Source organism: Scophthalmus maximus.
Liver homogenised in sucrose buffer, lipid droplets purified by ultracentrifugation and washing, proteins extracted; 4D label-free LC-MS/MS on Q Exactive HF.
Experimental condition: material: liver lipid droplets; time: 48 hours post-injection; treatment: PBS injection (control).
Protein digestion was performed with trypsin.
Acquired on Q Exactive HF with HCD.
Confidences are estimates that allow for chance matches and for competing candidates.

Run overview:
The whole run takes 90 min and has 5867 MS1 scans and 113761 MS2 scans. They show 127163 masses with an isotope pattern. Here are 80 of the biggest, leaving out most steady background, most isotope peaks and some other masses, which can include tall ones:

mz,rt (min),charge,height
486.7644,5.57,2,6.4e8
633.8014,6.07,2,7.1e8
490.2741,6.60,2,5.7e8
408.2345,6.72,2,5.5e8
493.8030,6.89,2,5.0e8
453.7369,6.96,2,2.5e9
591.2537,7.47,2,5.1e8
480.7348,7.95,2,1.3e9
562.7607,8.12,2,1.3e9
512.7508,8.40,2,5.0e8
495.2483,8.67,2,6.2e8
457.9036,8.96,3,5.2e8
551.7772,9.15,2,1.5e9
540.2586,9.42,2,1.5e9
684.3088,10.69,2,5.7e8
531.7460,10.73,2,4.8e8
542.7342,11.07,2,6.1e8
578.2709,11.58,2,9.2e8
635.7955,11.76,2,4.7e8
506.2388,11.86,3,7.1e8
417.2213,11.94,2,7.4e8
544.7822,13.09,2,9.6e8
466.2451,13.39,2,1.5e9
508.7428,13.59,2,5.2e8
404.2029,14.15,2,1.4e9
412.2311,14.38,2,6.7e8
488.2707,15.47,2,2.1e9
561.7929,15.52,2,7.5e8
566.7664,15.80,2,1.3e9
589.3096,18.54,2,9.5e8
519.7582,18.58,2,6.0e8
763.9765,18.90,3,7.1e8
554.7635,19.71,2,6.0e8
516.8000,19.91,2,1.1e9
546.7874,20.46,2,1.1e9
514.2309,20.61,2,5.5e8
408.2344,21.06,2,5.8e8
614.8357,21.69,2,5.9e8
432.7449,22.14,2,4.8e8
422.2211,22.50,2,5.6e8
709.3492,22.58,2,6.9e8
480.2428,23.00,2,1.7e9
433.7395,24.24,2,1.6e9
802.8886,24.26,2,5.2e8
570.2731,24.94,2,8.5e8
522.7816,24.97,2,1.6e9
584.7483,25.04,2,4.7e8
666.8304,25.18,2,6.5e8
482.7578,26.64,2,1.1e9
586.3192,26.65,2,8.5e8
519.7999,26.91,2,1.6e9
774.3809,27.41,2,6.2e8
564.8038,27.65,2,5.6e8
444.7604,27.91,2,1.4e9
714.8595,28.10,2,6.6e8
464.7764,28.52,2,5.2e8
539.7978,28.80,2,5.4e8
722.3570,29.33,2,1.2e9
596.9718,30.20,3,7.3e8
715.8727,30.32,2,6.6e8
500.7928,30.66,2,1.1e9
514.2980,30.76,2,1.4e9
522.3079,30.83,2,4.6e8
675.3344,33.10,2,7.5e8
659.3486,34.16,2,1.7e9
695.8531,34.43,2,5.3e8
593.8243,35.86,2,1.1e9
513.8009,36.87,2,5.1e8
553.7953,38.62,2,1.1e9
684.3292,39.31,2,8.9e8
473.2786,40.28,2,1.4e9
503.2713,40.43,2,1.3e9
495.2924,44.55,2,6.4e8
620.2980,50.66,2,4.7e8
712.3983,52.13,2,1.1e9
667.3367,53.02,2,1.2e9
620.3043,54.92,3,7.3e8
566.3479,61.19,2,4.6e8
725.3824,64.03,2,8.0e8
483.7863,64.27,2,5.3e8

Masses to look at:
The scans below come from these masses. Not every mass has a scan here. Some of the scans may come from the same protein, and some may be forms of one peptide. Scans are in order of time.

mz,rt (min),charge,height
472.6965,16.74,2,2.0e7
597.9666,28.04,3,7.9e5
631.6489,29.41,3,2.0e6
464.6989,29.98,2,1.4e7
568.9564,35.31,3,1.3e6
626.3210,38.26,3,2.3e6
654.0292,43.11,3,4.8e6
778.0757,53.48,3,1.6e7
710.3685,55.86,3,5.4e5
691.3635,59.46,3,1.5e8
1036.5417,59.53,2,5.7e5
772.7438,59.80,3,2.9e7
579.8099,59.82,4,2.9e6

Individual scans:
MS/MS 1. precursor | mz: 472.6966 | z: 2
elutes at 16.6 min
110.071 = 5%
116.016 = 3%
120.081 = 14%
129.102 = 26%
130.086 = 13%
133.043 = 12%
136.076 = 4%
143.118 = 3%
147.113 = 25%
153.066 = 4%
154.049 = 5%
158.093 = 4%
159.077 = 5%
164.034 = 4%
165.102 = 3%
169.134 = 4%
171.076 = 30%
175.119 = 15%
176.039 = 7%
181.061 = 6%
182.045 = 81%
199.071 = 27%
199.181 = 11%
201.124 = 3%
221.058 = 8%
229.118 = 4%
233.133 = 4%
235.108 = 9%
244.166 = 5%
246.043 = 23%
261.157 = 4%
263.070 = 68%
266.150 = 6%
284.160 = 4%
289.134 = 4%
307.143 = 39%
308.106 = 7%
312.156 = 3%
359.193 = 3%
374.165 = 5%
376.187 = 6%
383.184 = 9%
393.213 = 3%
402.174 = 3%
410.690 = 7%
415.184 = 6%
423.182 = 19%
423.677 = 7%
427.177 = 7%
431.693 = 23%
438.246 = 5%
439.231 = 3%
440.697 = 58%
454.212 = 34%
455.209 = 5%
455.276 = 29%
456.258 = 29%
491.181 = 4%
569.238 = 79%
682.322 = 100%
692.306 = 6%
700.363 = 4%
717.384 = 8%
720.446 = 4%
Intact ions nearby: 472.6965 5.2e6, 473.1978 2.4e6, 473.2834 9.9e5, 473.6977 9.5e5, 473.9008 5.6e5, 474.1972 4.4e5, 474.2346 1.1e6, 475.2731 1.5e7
Candidate: DM(+15.99)IDFC(+57.02)K - 99%
Labelled peaks:
imm(F): 120.08
y1-18: 129.10
y1-17: 130.09
imm(C(cam)): 133.04
y1: 147.11
b2-64: 199.07
b2: 263.07
y2-18: 289.13
y2: 307.14
b3-64: 312.16
internal IDF: 376.19
y6-64^2: 383.18
y6^2: 415.18
prec-64^2: 440.70
y3: 454.21
b4: 491.18
y4: 569.24
y5: 682.32

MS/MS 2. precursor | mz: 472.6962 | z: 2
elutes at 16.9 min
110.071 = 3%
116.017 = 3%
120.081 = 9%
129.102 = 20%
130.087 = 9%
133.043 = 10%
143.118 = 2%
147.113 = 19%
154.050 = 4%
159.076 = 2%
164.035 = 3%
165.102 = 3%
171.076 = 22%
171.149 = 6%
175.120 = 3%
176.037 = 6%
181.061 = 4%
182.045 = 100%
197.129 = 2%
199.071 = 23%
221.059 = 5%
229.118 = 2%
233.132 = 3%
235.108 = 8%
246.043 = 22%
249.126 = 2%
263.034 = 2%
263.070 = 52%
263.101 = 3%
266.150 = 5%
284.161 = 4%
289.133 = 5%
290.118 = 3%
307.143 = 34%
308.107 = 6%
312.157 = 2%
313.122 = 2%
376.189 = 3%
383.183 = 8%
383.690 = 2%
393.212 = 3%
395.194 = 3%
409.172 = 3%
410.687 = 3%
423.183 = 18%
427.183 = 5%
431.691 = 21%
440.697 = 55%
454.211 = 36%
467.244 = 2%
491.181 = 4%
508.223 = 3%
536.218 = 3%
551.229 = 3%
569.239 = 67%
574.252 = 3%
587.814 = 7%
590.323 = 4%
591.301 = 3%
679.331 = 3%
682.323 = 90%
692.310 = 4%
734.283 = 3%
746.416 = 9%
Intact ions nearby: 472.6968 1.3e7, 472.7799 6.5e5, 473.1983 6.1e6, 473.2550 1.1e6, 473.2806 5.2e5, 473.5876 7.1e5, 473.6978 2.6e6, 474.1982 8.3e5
Same precursor as scan 1 and at about the same time. Recurring here: scan 1's b2, b4, y1, y2, y3, y4 and y5.
Candidate: DM(+15.99)IDFC(+57.02)K - 99%
Labelled peaks:
imm(F): 120.08
y1-18: 129.10
y1-17: 130.09
imm(C(cam)): 133.04
y1: 147.11
b2-64: 199.07
internal ID: 229.12
internal DF-28: 235.11
b2: 263.07
internal DF: 263.10
y2-18: 289.13
y2-17: 290.12
y2: 307.14
internal FC(+57.02): 308.11
b3-64: 312.16
internal IDF: 376.19
b4-64: 427.18
prec-64^2: 440.70
y3: 454.21
b4: 491.18
internal IDFC(+57.02): 536.22
y4-18: 551.23
y4: 569.24
b5-64: 574.25
y5: 682.32
b6-64: 734.28

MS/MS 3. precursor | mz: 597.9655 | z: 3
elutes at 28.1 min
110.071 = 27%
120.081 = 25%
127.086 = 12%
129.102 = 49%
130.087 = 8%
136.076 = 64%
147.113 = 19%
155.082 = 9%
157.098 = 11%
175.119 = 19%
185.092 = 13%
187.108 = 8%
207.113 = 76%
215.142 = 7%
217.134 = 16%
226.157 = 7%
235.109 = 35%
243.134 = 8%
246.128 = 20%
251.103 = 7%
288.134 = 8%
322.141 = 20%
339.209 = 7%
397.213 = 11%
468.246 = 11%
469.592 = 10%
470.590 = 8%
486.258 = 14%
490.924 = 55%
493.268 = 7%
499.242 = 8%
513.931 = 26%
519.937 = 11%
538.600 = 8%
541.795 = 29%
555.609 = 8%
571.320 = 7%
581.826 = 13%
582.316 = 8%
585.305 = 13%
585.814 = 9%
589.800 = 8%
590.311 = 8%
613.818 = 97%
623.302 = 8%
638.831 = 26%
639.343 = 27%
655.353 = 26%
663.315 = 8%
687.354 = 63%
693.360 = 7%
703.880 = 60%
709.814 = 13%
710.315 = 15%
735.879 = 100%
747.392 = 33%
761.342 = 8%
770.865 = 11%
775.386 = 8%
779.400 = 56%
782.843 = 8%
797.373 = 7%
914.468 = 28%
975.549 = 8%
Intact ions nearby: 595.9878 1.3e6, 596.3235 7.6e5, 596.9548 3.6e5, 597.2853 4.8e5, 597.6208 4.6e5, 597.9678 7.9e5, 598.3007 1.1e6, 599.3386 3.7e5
Candidate: AYSPFGSPARPPEM(+15.99)IR - 95%
Labelled peaks:
imm(F): 120.08
imm(Y): 136.08
internal SP-28: 157.10
y1: 175.12
internal SP: 185.09
a2: 207.11
b2: 235.11
internal YS: 251.10
b3: 322.14
y13^3: 490.92
y8^2: 493.27
y14^3: 519.94
y9^2: 541.80
y10^2: 585.31
y11^2: 613.82
y12-64^2: 655.35
y12^2: 687.35
y13-64^2: 703.88
b7: 710.32
y13^2: 735.88
y14^2: 779.40

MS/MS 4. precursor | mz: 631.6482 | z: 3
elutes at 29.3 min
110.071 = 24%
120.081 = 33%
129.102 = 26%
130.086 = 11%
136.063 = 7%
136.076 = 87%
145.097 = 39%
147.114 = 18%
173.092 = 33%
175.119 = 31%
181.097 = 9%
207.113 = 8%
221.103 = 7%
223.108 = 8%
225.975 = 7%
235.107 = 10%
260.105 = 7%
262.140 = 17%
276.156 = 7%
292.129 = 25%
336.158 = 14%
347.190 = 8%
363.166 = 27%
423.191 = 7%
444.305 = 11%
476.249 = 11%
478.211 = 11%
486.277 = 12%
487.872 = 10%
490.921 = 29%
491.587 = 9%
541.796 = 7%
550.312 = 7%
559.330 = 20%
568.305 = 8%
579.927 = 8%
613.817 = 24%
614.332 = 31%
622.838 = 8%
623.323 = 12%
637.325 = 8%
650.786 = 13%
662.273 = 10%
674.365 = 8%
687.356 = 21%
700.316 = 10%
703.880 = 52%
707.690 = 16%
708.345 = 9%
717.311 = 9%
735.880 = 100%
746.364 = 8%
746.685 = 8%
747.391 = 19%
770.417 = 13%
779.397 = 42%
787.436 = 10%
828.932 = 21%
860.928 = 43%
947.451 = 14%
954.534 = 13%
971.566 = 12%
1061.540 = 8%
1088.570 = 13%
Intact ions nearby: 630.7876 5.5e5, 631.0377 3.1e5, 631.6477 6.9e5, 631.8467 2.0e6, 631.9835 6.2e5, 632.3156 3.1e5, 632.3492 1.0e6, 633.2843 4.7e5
Against scan 3, this peptide measures about 101.05 Da heavier. Recurring here: that scan's y1, y9^2, y11^2, y12^2, y13^2 and y14^2. Shifted by that mass: scan 3's b2 to 336.16 (b3 here), b3 to 423.19 (b4 here).
Candidate: TAYSPFGSPARPPEM(+15.99)IR - 80%
Labelled peaks:
imm(F): 120.08
imm(Y): 136.08
a2: 145.10
b2: 173.09
y1: 175.12
internal AY-28: 207.11
internal AY: 235.11
internal FGS: 292.13
b3: 336.16
b4: 423.19
y9^2: 541.80
y11^2: 613.82
y12^2: 687.36
y13-64^2: 703.88
y13^2: 735.88
y14^2: 779.40
y15-64^2: 828.93
y15^2: 860.93

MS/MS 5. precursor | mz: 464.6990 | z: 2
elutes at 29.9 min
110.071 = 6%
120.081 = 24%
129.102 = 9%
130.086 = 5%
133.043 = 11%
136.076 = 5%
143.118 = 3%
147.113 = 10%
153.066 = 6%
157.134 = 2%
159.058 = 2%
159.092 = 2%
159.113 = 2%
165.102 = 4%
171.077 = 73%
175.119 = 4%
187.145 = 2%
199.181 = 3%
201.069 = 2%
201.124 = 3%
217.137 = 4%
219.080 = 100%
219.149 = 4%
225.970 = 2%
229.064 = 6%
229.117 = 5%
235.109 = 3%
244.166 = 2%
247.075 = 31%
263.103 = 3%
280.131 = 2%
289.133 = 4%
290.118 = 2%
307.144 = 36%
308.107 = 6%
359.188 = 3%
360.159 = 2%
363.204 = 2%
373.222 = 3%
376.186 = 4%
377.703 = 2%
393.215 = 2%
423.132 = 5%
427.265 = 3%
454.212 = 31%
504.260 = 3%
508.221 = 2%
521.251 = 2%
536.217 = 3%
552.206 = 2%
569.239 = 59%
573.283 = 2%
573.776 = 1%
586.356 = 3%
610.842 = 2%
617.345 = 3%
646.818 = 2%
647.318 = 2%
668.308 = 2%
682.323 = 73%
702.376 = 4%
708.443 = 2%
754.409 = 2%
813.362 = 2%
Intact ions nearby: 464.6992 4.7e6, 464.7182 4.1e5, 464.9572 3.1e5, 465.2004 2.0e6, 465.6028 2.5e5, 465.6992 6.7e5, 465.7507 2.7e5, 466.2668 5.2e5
Compared with scan 2, the neutral mass is about 15.99 Da lighter. Recurring here: scan 2's y1, y2, y3, y4 and y5. Moved by the same mass: that scan's b2 to 247.08.
Candidate: DMIDFC(+57.02)K - 99%
Labelled peaks:
imm(F): 120.08
y1-18: 129.10
y1-17: 130.09
imm(C(cam)): 133.04
y1: 147.11
internal ID-28: 201.12
a2: 219.08
b2-18: 229.06
internal ID: 229.12
internal DF-28: 235.11
b2: 247.08
internal DF: 263.10
y2-18: 289.13
y2-17: 290.12
y2: 307.14
internal FC(+57.02): 308.11
b3: 360.16
internal IDF: 376.19
internal DFC(+57.02): 423.13
y3: 454.21
internal IDFC(+57.02): 536.22
y4: 569.24
y5: 682.32
y6: 813.36

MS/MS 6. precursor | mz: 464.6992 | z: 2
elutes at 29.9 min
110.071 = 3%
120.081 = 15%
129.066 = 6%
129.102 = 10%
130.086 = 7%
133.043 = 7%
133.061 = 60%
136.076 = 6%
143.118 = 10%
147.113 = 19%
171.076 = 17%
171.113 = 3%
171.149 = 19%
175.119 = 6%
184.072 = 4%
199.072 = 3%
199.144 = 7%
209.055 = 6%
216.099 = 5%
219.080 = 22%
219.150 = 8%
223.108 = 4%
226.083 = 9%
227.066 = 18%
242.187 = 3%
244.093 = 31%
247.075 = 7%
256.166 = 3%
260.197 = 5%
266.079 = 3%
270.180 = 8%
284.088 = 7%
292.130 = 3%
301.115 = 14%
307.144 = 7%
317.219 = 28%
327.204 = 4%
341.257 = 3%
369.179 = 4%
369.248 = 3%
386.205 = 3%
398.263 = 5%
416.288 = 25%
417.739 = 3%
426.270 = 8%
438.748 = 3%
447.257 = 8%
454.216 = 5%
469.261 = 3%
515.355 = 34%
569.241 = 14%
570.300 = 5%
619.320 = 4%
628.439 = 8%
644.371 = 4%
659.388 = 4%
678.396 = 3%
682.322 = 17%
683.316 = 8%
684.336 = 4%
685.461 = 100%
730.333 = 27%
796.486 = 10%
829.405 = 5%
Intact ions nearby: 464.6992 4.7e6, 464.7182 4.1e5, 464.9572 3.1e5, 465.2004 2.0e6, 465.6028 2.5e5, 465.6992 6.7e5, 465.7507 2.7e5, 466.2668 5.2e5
The same precursor as scan 5 and at about the same time. Recurring here: scan 5's b2, y1, y2, y3, y4 and y5.
Candidate: DMIDFC(+57.02)K - 99%
Labelled peaks:
imm(F): 120.08
y1-18: 129.10
y1-17: 130.09
imm(C(cam)): 133.04
y1: 147.11
a2: 219.08
b2: 247.08
y2: 307.14
y3: 454.22
y4: 569.24
y5: 682.32
Looks chimeric with: DQGIVVGIK (2+, m/z 464.78): b2 244.09, y2 260.20, b3 301.12, y3 317.22, y4 416.29, y5 515.36, y6 628.44, y7 685.46

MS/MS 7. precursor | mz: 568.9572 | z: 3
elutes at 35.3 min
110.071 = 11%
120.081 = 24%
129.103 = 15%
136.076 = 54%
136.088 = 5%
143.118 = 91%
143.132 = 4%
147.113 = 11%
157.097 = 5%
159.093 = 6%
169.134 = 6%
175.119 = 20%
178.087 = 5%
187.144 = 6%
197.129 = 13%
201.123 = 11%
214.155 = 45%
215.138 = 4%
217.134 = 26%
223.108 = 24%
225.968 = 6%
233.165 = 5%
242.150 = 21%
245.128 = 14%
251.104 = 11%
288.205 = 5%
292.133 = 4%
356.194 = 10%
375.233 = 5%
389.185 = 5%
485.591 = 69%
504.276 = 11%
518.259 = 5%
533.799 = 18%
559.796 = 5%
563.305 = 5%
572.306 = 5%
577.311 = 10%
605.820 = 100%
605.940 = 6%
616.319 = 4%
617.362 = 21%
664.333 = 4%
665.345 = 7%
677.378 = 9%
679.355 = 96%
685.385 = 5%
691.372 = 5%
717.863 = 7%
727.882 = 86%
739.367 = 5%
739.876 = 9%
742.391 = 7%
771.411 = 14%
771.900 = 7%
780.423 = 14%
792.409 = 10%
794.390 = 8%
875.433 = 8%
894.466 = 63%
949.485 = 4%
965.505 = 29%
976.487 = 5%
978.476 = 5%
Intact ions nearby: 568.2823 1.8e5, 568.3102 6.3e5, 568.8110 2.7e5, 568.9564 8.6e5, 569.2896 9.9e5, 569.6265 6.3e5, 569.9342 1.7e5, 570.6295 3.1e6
Candidate: YSPFGSPARPPEMIR - 99%
Labelled peaks:
imm(F): 120.08
imm(Y): 136.08
y1: 175.12
internal PF-28: 217.13
a2: 223.11
internal PF: 245.13
b2: 251.10
y2: 288.21
internal SPFG: 389.19
y13^3: 485.59
y9^2: 533.80
y10^2: 577.31
y11^2: 605.82
y12^2: 679.36
y13^2: 727.88
y6: 742.39

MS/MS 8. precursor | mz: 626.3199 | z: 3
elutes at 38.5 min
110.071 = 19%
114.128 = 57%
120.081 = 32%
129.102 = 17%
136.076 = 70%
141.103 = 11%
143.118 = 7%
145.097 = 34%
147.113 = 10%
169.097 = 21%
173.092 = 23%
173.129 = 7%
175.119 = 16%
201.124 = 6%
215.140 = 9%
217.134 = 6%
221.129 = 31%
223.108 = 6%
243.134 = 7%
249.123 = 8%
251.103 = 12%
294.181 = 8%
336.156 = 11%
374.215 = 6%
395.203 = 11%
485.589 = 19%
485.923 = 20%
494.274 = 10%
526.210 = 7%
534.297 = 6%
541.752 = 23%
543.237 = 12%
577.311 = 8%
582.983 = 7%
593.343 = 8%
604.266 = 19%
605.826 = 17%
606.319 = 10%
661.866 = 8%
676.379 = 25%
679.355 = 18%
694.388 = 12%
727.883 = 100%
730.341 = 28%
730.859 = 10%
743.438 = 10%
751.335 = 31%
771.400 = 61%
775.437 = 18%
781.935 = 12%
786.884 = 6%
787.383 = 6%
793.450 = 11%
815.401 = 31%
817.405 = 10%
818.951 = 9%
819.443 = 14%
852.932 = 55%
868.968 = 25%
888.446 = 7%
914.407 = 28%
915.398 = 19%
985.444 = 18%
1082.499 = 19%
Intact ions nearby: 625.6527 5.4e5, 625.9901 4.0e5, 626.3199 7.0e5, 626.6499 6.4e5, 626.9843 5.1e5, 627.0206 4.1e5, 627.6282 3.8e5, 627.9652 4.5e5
Relative to scan 7, this peptide measures about 172.09 Da heavier. Shared peaks include scan 7's y1, y10^2, y11^2, y12^2 and y13^2.
Candidate: TAYSPFGSPARPPEMIR - 99%
Labelled peaks:
imm(F): 120.08
imm(Y): 136.08
a2: 145.10
b2: 173.09
y1: 175.12
b3: 336.16
y10^2: 577.31
y11^2: 605.83
y12^2: 679.36
y13^2: 727.88
y14^2: 771.40
y15^2: 852.93
y16^2: 888.45

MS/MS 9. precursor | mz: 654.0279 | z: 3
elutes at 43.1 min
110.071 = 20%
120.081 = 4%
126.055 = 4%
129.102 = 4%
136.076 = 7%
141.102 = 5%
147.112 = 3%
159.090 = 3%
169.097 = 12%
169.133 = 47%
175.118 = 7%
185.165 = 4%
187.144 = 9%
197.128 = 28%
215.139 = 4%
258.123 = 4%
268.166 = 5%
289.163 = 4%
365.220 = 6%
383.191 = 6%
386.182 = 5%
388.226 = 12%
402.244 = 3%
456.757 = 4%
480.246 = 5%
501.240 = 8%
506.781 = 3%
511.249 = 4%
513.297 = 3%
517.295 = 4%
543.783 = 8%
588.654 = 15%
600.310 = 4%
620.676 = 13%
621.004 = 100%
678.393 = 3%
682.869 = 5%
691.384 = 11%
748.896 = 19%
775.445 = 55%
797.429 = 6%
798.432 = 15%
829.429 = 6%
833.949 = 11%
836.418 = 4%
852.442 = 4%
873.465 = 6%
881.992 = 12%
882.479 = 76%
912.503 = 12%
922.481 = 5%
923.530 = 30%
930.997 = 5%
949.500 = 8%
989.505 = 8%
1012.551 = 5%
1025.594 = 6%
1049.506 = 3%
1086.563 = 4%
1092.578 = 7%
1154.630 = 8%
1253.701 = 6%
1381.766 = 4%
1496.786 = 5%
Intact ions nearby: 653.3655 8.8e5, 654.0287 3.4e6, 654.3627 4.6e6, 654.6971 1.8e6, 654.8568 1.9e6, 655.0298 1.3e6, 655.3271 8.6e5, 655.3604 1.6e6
Candidate: VPPAVN(+0.98)QVELHPYLVQR - 99%
Labelled peaks:
imm(H): 110.07
imm(Y): 136.08
internal PA-28: 141.10
internal PA: 169.10
a2: 169.13
y1: 175.12
b2: 197.13
internal PAV: 268.17
b4: 365.22
internal PAVN(+0.98): 383.19
y6^2: 388.23
y3: 402.24
y7^2: 456.76
internal PPAVN(+0.98): 480.25
internal PAVN(+0.98)Q: 511.25
y8^2: 513.30
y15^3: 588.65
y16^3: 621.00
y5: 678.39
y11-17^2: 682.87
y11^2: 691.38
y12^2: 748.90
y6: 775.45
y13^2: 798.43
y14^2: 833.95
y15-18^2: 873.47
y15^2: 882.48
y7: 912.50
y16-17^2: 922.48
y16^2: 931.00
y8: 1025.59
y9: 1154.63
y10: 1253.70
y11: 1381.77
y12: 1496.79

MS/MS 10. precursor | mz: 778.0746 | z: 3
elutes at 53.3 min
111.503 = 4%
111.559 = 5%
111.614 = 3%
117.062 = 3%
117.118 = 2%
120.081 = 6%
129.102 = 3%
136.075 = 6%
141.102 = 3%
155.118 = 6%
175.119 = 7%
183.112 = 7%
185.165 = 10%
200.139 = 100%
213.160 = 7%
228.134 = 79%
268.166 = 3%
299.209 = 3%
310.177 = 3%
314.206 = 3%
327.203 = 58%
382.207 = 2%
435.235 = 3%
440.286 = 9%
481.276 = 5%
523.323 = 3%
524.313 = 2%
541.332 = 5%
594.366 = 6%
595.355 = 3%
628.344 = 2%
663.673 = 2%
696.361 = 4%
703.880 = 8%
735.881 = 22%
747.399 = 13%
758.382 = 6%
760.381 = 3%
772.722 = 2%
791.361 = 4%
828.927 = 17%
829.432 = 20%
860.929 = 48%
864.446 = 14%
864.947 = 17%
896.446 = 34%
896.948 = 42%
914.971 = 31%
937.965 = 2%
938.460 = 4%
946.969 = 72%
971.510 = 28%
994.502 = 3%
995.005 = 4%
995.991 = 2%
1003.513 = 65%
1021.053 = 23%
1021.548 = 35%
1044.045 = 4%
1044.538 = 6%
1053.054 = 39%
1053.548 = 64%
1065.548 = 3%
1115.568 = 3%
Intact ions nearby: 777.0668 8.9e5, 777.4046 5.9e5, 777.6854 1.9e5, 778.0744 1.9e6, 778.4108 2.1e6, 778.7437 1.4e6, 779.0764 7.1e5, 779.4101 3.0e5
Candidate: NIVLTAYSPFGSPARPPEM(+15.99)IR - 90%
Labelled peaks:
imm(F): 120.08
imm(Y): 136.08
y1: 175.12
internal IV-28: 185.17
a2: 200.14
internal IV: 213.16
b2: 228.13
a3: 299.21
b3-17: 310.18
internal VLT: 314.21
b3: 327.20
y3: 435.24
b4: 440.29
b5-18: 523.32
b5-17: 524.31
b5: 541.33
b6-18: 594.37
y13-64^2: 703.88
y13^2: 735.88
y6: 758.38
y15-64^2: 828.93
y15-64^2 13C: 829.43
y15^2: 860.93
y16-64^2: 864.45
y16-64^2 13C: 864.95
y16^2: 896.45
y16^2 13C: 896.95
y17-64^2: 914.97
y17-18^2: 937.97
y17-17^2: 938.46
y17^2: 946.97
y18-64^2: 971.51
y18-18^2: 994.50
y18-17^2: 995.01
y18^2: 1003.51
y19-64^2: 1021.05
y19-64^2 13C: 1021.55
y19-18^2: 1044.05
y19-17^2: 1044.54
y19^2: 1053.05
y19^2 13C: 1053.55
y9-17: 1065.55

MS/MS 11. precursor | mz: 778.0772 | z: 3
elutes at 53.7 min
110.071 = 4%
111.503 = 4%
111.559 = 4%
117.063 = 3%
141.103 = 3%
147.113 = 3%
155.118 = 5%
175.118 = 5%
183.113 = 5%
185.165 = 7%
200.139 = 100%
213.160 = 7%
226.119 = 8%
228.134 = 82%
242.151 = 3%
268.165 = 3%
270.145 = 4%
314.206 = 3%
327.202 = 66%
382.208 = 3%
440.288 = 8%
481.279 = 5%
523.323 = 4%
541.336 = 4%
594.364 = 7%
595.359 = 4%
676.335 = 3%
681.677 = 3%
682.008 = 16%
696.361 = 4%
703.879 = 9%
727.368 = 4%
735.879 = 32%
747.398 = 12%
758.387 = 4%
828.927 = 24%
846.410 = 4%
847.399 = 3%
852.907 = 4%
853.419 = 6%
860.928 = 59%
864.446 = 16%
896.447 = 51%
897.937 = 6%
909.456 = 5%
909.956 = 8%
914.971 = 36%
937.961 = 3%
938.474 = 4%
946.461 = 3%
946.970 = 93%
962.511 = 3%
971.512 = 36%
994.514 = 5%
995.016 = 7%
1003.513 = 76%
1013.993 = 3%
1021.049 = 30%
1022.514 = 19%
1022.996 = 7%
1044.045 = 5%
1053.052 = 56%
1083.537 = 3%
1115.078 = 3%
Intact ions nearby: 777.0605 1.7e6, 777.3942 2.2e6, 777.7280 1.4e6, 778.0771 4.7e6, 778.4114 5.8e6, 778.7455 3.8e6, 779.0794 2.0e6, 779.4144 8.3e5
Same precursor as scan 10 and at about the same time. Recurring here: scan 10's y1, y6, y13^2, y15^2, y16^2, y17^2, y18^2 and y19^2.
Candidate: NIVLTAYSPFGSPARPPEM(+15.99)IR - 90%
Labelled peaks:
y1: 175.12
internal IV-28: 185.17
a2: 200.14
internal IV: 213.16
b2: 228.13
internal VLT: 314.21
b3: 327.20
b4: 440.29
b5-18: 523.32
b5: 541.34
b6-18: 594.36
y13-64^2: 703.88
y13-17^2: 727.37
y13^2: 735.88
y6: 758.39
y15-64^2: 828.93
y15^2: 860.93
y16-64^2: 864.45
y16^2: 896.45
y17-64^2: 914.97
y17-18^2: 937.96
y17^2: 946.97
y18-64^2: 971.51
y18-18^2: 994.51
y18-18^2 13C: 995.02
y18^2: 1003.51
y19-64^2: 1021.05
y19-18^2: 1044.05
y19^2: 1053.05

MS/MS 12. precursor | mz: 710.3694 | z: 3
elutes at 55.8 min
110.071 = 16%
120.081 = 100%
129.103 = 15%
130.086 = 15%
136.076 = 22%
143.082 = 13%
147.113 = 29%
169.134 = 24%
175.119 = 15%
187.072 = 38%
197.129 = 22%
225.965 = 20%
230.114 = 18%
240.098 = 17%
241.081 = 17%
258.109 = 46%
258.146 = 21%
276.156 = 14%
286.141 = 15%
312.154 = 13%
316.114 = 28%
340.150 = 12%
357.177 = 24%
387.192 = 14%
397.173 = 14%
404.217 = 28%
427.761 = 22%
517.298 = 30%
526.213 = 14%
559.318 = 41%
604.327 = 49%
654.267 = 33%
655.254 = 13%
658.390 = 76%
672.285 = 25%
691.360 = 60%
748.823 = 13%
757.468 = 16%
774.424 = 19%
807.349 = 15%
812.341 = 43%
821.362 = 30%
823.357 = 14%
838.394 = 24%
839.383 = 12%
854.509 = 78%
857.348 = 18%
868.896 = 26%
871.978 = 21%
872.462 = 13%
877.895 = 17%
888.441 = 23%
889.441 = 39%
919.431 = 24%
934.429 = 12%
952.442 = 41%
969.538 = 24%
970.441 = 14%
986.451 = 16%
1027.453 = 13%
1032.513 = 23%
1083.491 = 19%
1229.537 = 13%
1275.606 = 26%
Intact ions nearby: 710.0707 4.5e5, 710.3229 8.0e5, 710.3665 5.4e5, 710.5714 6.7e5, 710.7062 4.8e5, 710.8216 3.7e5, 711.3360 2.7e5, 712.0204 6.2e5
Candidate: GDVDPH(+57.02)QLLQDPVVAEIAR - 60%; else (+57.02)-GDVDPHQLLQDPVVAEIAR - 5%
Too few site-determining ions to place the modification firmly.
Labelled peaks for the first candidate:
imm(H): 110.07
y1: 175.12
internal VDP: 312.15
internal LQD: 357.18
y8^2: 427.76
y5: 559.32
y6: 658.39
y7: 757.47
internal PH(+57.02)QLLQ: 774.42
y8: 854.51
y15^2: 871.98
b8: 919.43
y9: 969.54
b9: 1032.51
b11: 1275.61

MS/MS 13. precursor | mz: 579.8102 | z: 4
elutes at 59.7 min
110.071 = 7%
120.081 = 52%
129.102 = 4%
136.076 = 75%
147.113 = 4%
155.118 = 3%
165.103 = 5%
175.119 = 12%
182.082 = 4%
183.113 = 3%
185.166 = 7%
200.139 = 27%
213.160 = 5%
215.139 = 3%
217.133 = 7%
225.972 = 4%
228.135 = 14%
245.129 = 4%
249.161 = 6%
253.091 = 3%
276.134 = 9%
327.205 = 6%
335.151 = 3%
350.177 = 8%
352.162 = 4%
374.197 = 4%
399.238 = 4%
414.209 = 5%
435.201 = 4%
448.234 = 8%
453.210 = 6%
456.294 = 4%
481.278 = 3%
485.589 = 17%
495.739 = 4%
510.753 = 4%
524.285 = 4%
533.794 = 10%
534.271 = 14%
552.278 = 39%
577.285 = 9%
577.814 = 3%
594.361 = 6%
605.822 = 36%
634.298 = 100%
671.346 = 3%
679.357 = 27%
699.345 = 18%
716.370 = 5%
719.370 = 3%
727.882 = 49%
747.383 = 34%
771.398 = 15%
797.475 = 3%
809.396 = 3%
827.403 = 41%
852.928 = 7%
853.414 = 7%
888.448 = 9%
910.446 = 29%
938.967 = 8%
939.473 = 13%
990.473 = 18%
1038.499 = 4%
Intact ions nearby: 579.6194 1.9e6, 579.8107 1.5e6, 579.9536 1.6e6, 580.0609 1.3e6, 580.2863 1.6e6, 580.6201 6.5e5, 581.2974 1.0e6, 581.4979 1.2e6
Against scan 10, this peptide measures about 15.99 Da lighter. Shared peaks include that scan's b2, b3 and y1. Moved by the same mass, divided by the ion's charge: that scan's y13^2 to 727.88, y15^2 to 852.93, y16^2 to 888.45, y17^2 to 938.97.
Candidate: NIVLTAYSPFGSPARPPEMIR - 99%
Labelled peaks:
imm(F): 120.08
imm(Y): 136.08
y1: 175.12
internal IV-28: 185.17
a2: 200.14
internal IV: 213.16
internal LT: 215.14
internal PF-28: 217.13
b2: 228.14
internal PF: 245.13
b3: 327.21
y13^3: 485.59
y9^2: 533.79
b6-18: 594.36
y11^2: 605.82
y12^2: 679.36
y13-17^2: 719.37
y13^2: 727.88
y14^2: 771.40
y15^2: 852.93
y16^2: 888.45
y17^2: 938.97
y17^2 13C: 939.47
Looks chimeric with: HDVTVFQYIGELC(+57.02)R (3+, m/z 579.62): b2 253.09, y2 335.15, b3 352.16, y3 448.23, b4 453.21, b5 552.28, y5 634.30, b6 699.35, y6 747.38, b7 827.40, y7 910.45, b8 990.47, y8 1038.50

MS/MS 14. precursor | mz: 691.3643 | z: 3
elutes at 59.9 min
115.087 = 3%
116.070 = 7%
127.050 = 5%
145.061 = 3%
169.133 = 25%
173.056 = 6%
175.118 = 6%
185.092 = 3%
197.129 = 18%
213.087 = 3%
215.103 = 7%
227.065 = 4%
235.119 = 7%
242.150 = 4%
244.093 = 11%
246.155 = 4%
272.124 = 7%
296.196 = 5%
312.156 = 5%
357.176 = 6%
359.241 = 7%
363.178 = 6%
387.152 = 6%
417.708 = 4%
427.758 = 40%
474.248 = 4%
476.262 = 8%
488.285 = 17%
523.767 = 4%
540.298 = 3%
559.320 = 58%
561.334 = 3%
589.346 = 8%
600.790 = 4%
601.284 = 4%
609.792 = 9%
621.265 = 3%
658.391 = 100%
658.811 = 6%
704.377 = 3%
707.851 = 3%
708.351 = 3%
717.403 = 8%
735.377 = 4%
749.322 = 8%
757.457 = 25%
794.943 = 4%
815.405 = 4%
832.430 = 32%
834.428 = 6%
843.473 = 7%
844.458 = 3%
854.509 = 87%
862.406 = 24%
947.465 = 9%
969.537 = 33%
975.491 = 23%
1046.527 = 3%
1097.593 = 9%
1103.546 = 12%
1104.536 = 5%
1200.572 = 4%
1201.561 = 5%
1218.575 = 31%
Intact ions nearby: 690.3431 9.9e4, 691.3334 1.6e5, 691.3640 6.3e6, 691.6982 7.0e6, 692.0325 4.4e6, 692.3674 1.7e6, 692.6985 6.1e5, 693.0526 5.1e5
Candidate: GDVDPHQLLQDPVVAEIAR - 99%
Labelled peaks:
a2: 145.06
internal PV-28: 169.13
b2: 173.06
y1: 175.12
internal DP-28: 185.09
internal PV: 197.13
internal DP: 213.09
internal DV: 215.10
internal PH: 235.12
internal QL: 242.15
internal QD: 244.09
y2: 246.16
b3: 272.12
internal PVV: 296.20
internal VDP: 312.16
internal LQD: 357.18
y3: 359.24
internal PHQ: 363.18
b4: 387.15
y8^2: 427.76
y9-18^2: 476.26
y4: 488.29
y10-18^2: 540.30
y5: 559.32
internal PHQLL: 589.35
b11-18^2: 600.79
b11-17^2: 601.28
b11^2: 609.79
b6: 621.27
y6: 658.39
b13^2: 707.85
b13^2 13C: 708.35
y13-18^2: 717.40
b7: 749.32
y7: 757.46
y14^2: 794.94
y15^2: 843.47
y8: 854.51
b8: 862.41
y9: 969.54
b9: 975.49
y10: 1097.59
b10: 1103.55
b11-18: 1200.57
b11: 1218.58

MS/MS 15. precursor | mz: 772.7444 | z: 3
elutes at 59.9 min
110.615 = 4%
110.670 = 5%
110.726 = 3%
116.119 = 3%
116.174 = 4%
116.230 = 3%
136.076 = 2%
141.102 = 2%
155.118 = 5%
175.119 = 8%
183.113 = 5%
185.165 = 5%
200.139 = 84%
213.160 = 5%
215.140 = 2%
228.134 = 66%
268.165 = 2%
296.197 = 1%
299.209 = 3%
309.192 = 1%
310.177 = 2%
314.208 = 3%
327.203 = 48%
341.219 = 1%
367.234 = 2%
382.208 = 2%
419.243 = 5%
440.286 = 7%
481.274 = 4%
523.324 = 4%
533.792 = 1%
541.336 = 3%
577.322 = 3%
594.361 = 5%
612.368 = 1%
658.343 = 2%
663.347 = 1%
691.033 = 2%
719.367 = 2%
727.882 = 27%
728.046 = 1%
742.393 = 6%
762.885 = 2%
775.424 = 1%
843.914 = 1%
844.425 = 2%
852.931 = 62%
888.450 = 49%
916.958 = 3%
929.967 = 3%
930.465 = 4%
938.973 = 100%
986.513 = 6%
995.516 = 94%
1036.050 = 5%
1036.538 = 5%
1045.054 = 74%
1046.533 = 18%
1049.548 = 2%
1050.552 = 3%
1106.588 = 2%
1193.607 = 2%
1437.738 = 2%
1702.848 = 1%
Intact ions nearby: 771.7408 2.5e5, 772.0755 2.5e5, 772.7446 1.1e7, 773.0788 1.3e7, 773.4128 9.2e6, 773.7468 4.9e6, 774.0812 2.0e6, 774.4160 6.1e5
Same neutral mass as scan 13, at another charge and at about the same time. Shared peaks include scan 13's b2, b3, y1, y9^2, y13^2, y15^2, y16^2 and y17^2.
Candidate: NIVLTAYSPFGSPARPPEMIR - 99%
Labelled peaks:
imm(Y): 136.08
y1: 175.12
internal IV-28: 185.17
a2: 200.14
internal IV: 213.16
internal LT: 215.14
b2: 228.13
internal VLT-18: 296.20
a3: 299.21
b3-18: 309.19
b3-17: 310.18
internal VLT: 314.21
b3: 327.20
y3: 419.24
b4: 440.29
b5-18: 523.32
y9^2: 533.79
b5: 541.34
b6-18: 594.36
b6: 612.37
y13-17^2: 719.37
y13^2: 727.88
y6: 742.39
y14-17^2: 762.89
y15-17^2: 844.43
y15^2: 852.93
y16^2: 888.45
y17-18^2: 929.97
y17-17^2: 930.47
y17^2: 938.97
y18-18^2: 986.51
y18^2: 995.52
y19-18^2: 1036.05
y19-17^2: 1036.54
y19^2: 1045.05
y9-17: 1049.55
b10: 1106.59
y11-17: 1193.61
y13-17: 1437.74

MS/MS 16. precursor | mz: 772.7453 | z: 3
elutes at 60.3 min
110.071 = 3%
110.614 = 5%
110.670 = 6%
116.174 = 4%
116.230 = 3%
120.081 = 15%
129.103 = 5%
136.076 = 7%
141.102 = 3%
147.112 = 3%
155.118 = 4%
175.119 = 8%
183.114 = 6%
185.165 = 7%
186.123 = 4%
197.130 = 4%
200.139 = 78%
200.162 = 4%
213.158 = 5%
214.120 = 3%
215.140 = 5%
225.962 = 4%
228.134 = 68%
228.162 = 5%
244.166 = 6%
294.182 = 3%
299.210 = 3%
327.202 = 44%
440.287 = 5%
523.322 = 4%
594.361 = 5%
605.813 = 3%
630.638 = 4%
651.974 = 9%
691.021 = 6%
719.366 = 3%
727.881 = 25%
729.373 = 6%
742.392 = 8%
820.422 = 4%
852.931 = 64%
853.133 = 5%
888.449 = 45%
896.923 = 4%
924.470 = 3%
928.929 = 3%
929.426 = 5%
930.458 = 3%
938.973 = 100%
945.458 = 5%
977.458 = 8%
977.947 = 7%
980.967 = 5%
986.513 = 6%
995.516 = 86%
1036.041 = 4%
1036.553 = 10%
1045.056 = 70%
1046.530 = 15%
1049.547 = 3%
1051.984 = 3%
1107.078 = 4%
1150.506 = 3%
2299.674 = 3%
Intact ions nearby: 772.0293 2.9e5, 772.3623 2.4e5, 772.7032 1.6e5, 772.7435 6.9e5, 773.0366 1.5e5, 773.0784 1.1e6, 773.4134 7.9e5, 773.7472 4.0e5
The same neutral mass as scan 13, at another charge. Recurring here: scan 13's b2, b3, y1, y13^2, y15^2, y16^2 and y17^2.
Candidate: NIVLTAYSPFGSPARPPEMIR - 90%
Labelled peaks:
imm(F): 120.08
imm(Y): 136.08
y1: 175.12
internal IV-28: 185.17
internal LT-18: 197.13
a2: 200.14
internal IV: 213.16
internal LT: 215.14
b2: 228.13
a3: 299.21
b3: 327.20
b4: 440.29
b5-18: 523.32
b6-18: 594.36
y13-17^2: 719.37
y13^2: 727.88
y6: 742.39
y15^2: 852.93
y16^2: 888.45
y17-17^2: 930.46
y17^2: 938.97
y18-18^2: 986.51
y18^2: 995.52
y19-18^2: 1036.04
y19^2: 1045.06
y9-17: 1049.55

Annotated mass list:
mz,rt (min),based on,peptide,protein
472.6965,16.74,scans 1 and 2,DM(+15.99)IDFC(+57.02)K,tat
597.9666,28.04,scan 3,AYSPFGSPARPPEM(+15.99)IR,tat
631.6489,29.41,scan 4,TAYSPFGSPARPPEM(+15.99)IR (uncertain),"tat, if the peptide is right"
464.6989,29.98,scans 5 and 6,DMIDFC(+57.02)K,tat
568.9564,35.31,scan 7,YSPFGSPARPPEMIR,tat
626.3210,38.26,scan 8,TAYSPFGSPARPPEMIR,tat
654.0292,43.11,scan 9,VPPAVN(+0.98)QVELHPYLVQR,tat
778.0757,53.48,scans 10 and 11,NIVLTAYSPFGSPARPPEM(+15.99)IR,tat
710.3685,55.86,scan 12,GDVDPH(+57.02)QLLQDPVVAEIAR (uncertain),"tat, if the peptide is right"
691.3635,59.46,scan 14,GDVDPHQLLQDPVVAEIAR,tat
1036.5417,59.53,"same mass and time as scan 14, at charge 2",GDVDPHQLLQDPVVAEIAR,tat
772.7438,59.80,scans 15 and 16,NIVLTAYSPFGSPARPPEMIR,tat
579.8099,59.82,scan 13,NIVLTAYSPFGSPARPPEMIR,tat

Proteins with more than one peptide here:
- Scans 1, 2, 3, 5, 6, 7, 8, 9, 10, 11, 13, 14, 15 and 16: 7 peptides of alcohol dehydrogenase (NADP(+)) (tat, A0A8D3E3R1). These scans cover residues 382-405 and 408-447 of its 521 residues. Scans 4 and 12 may belong here too.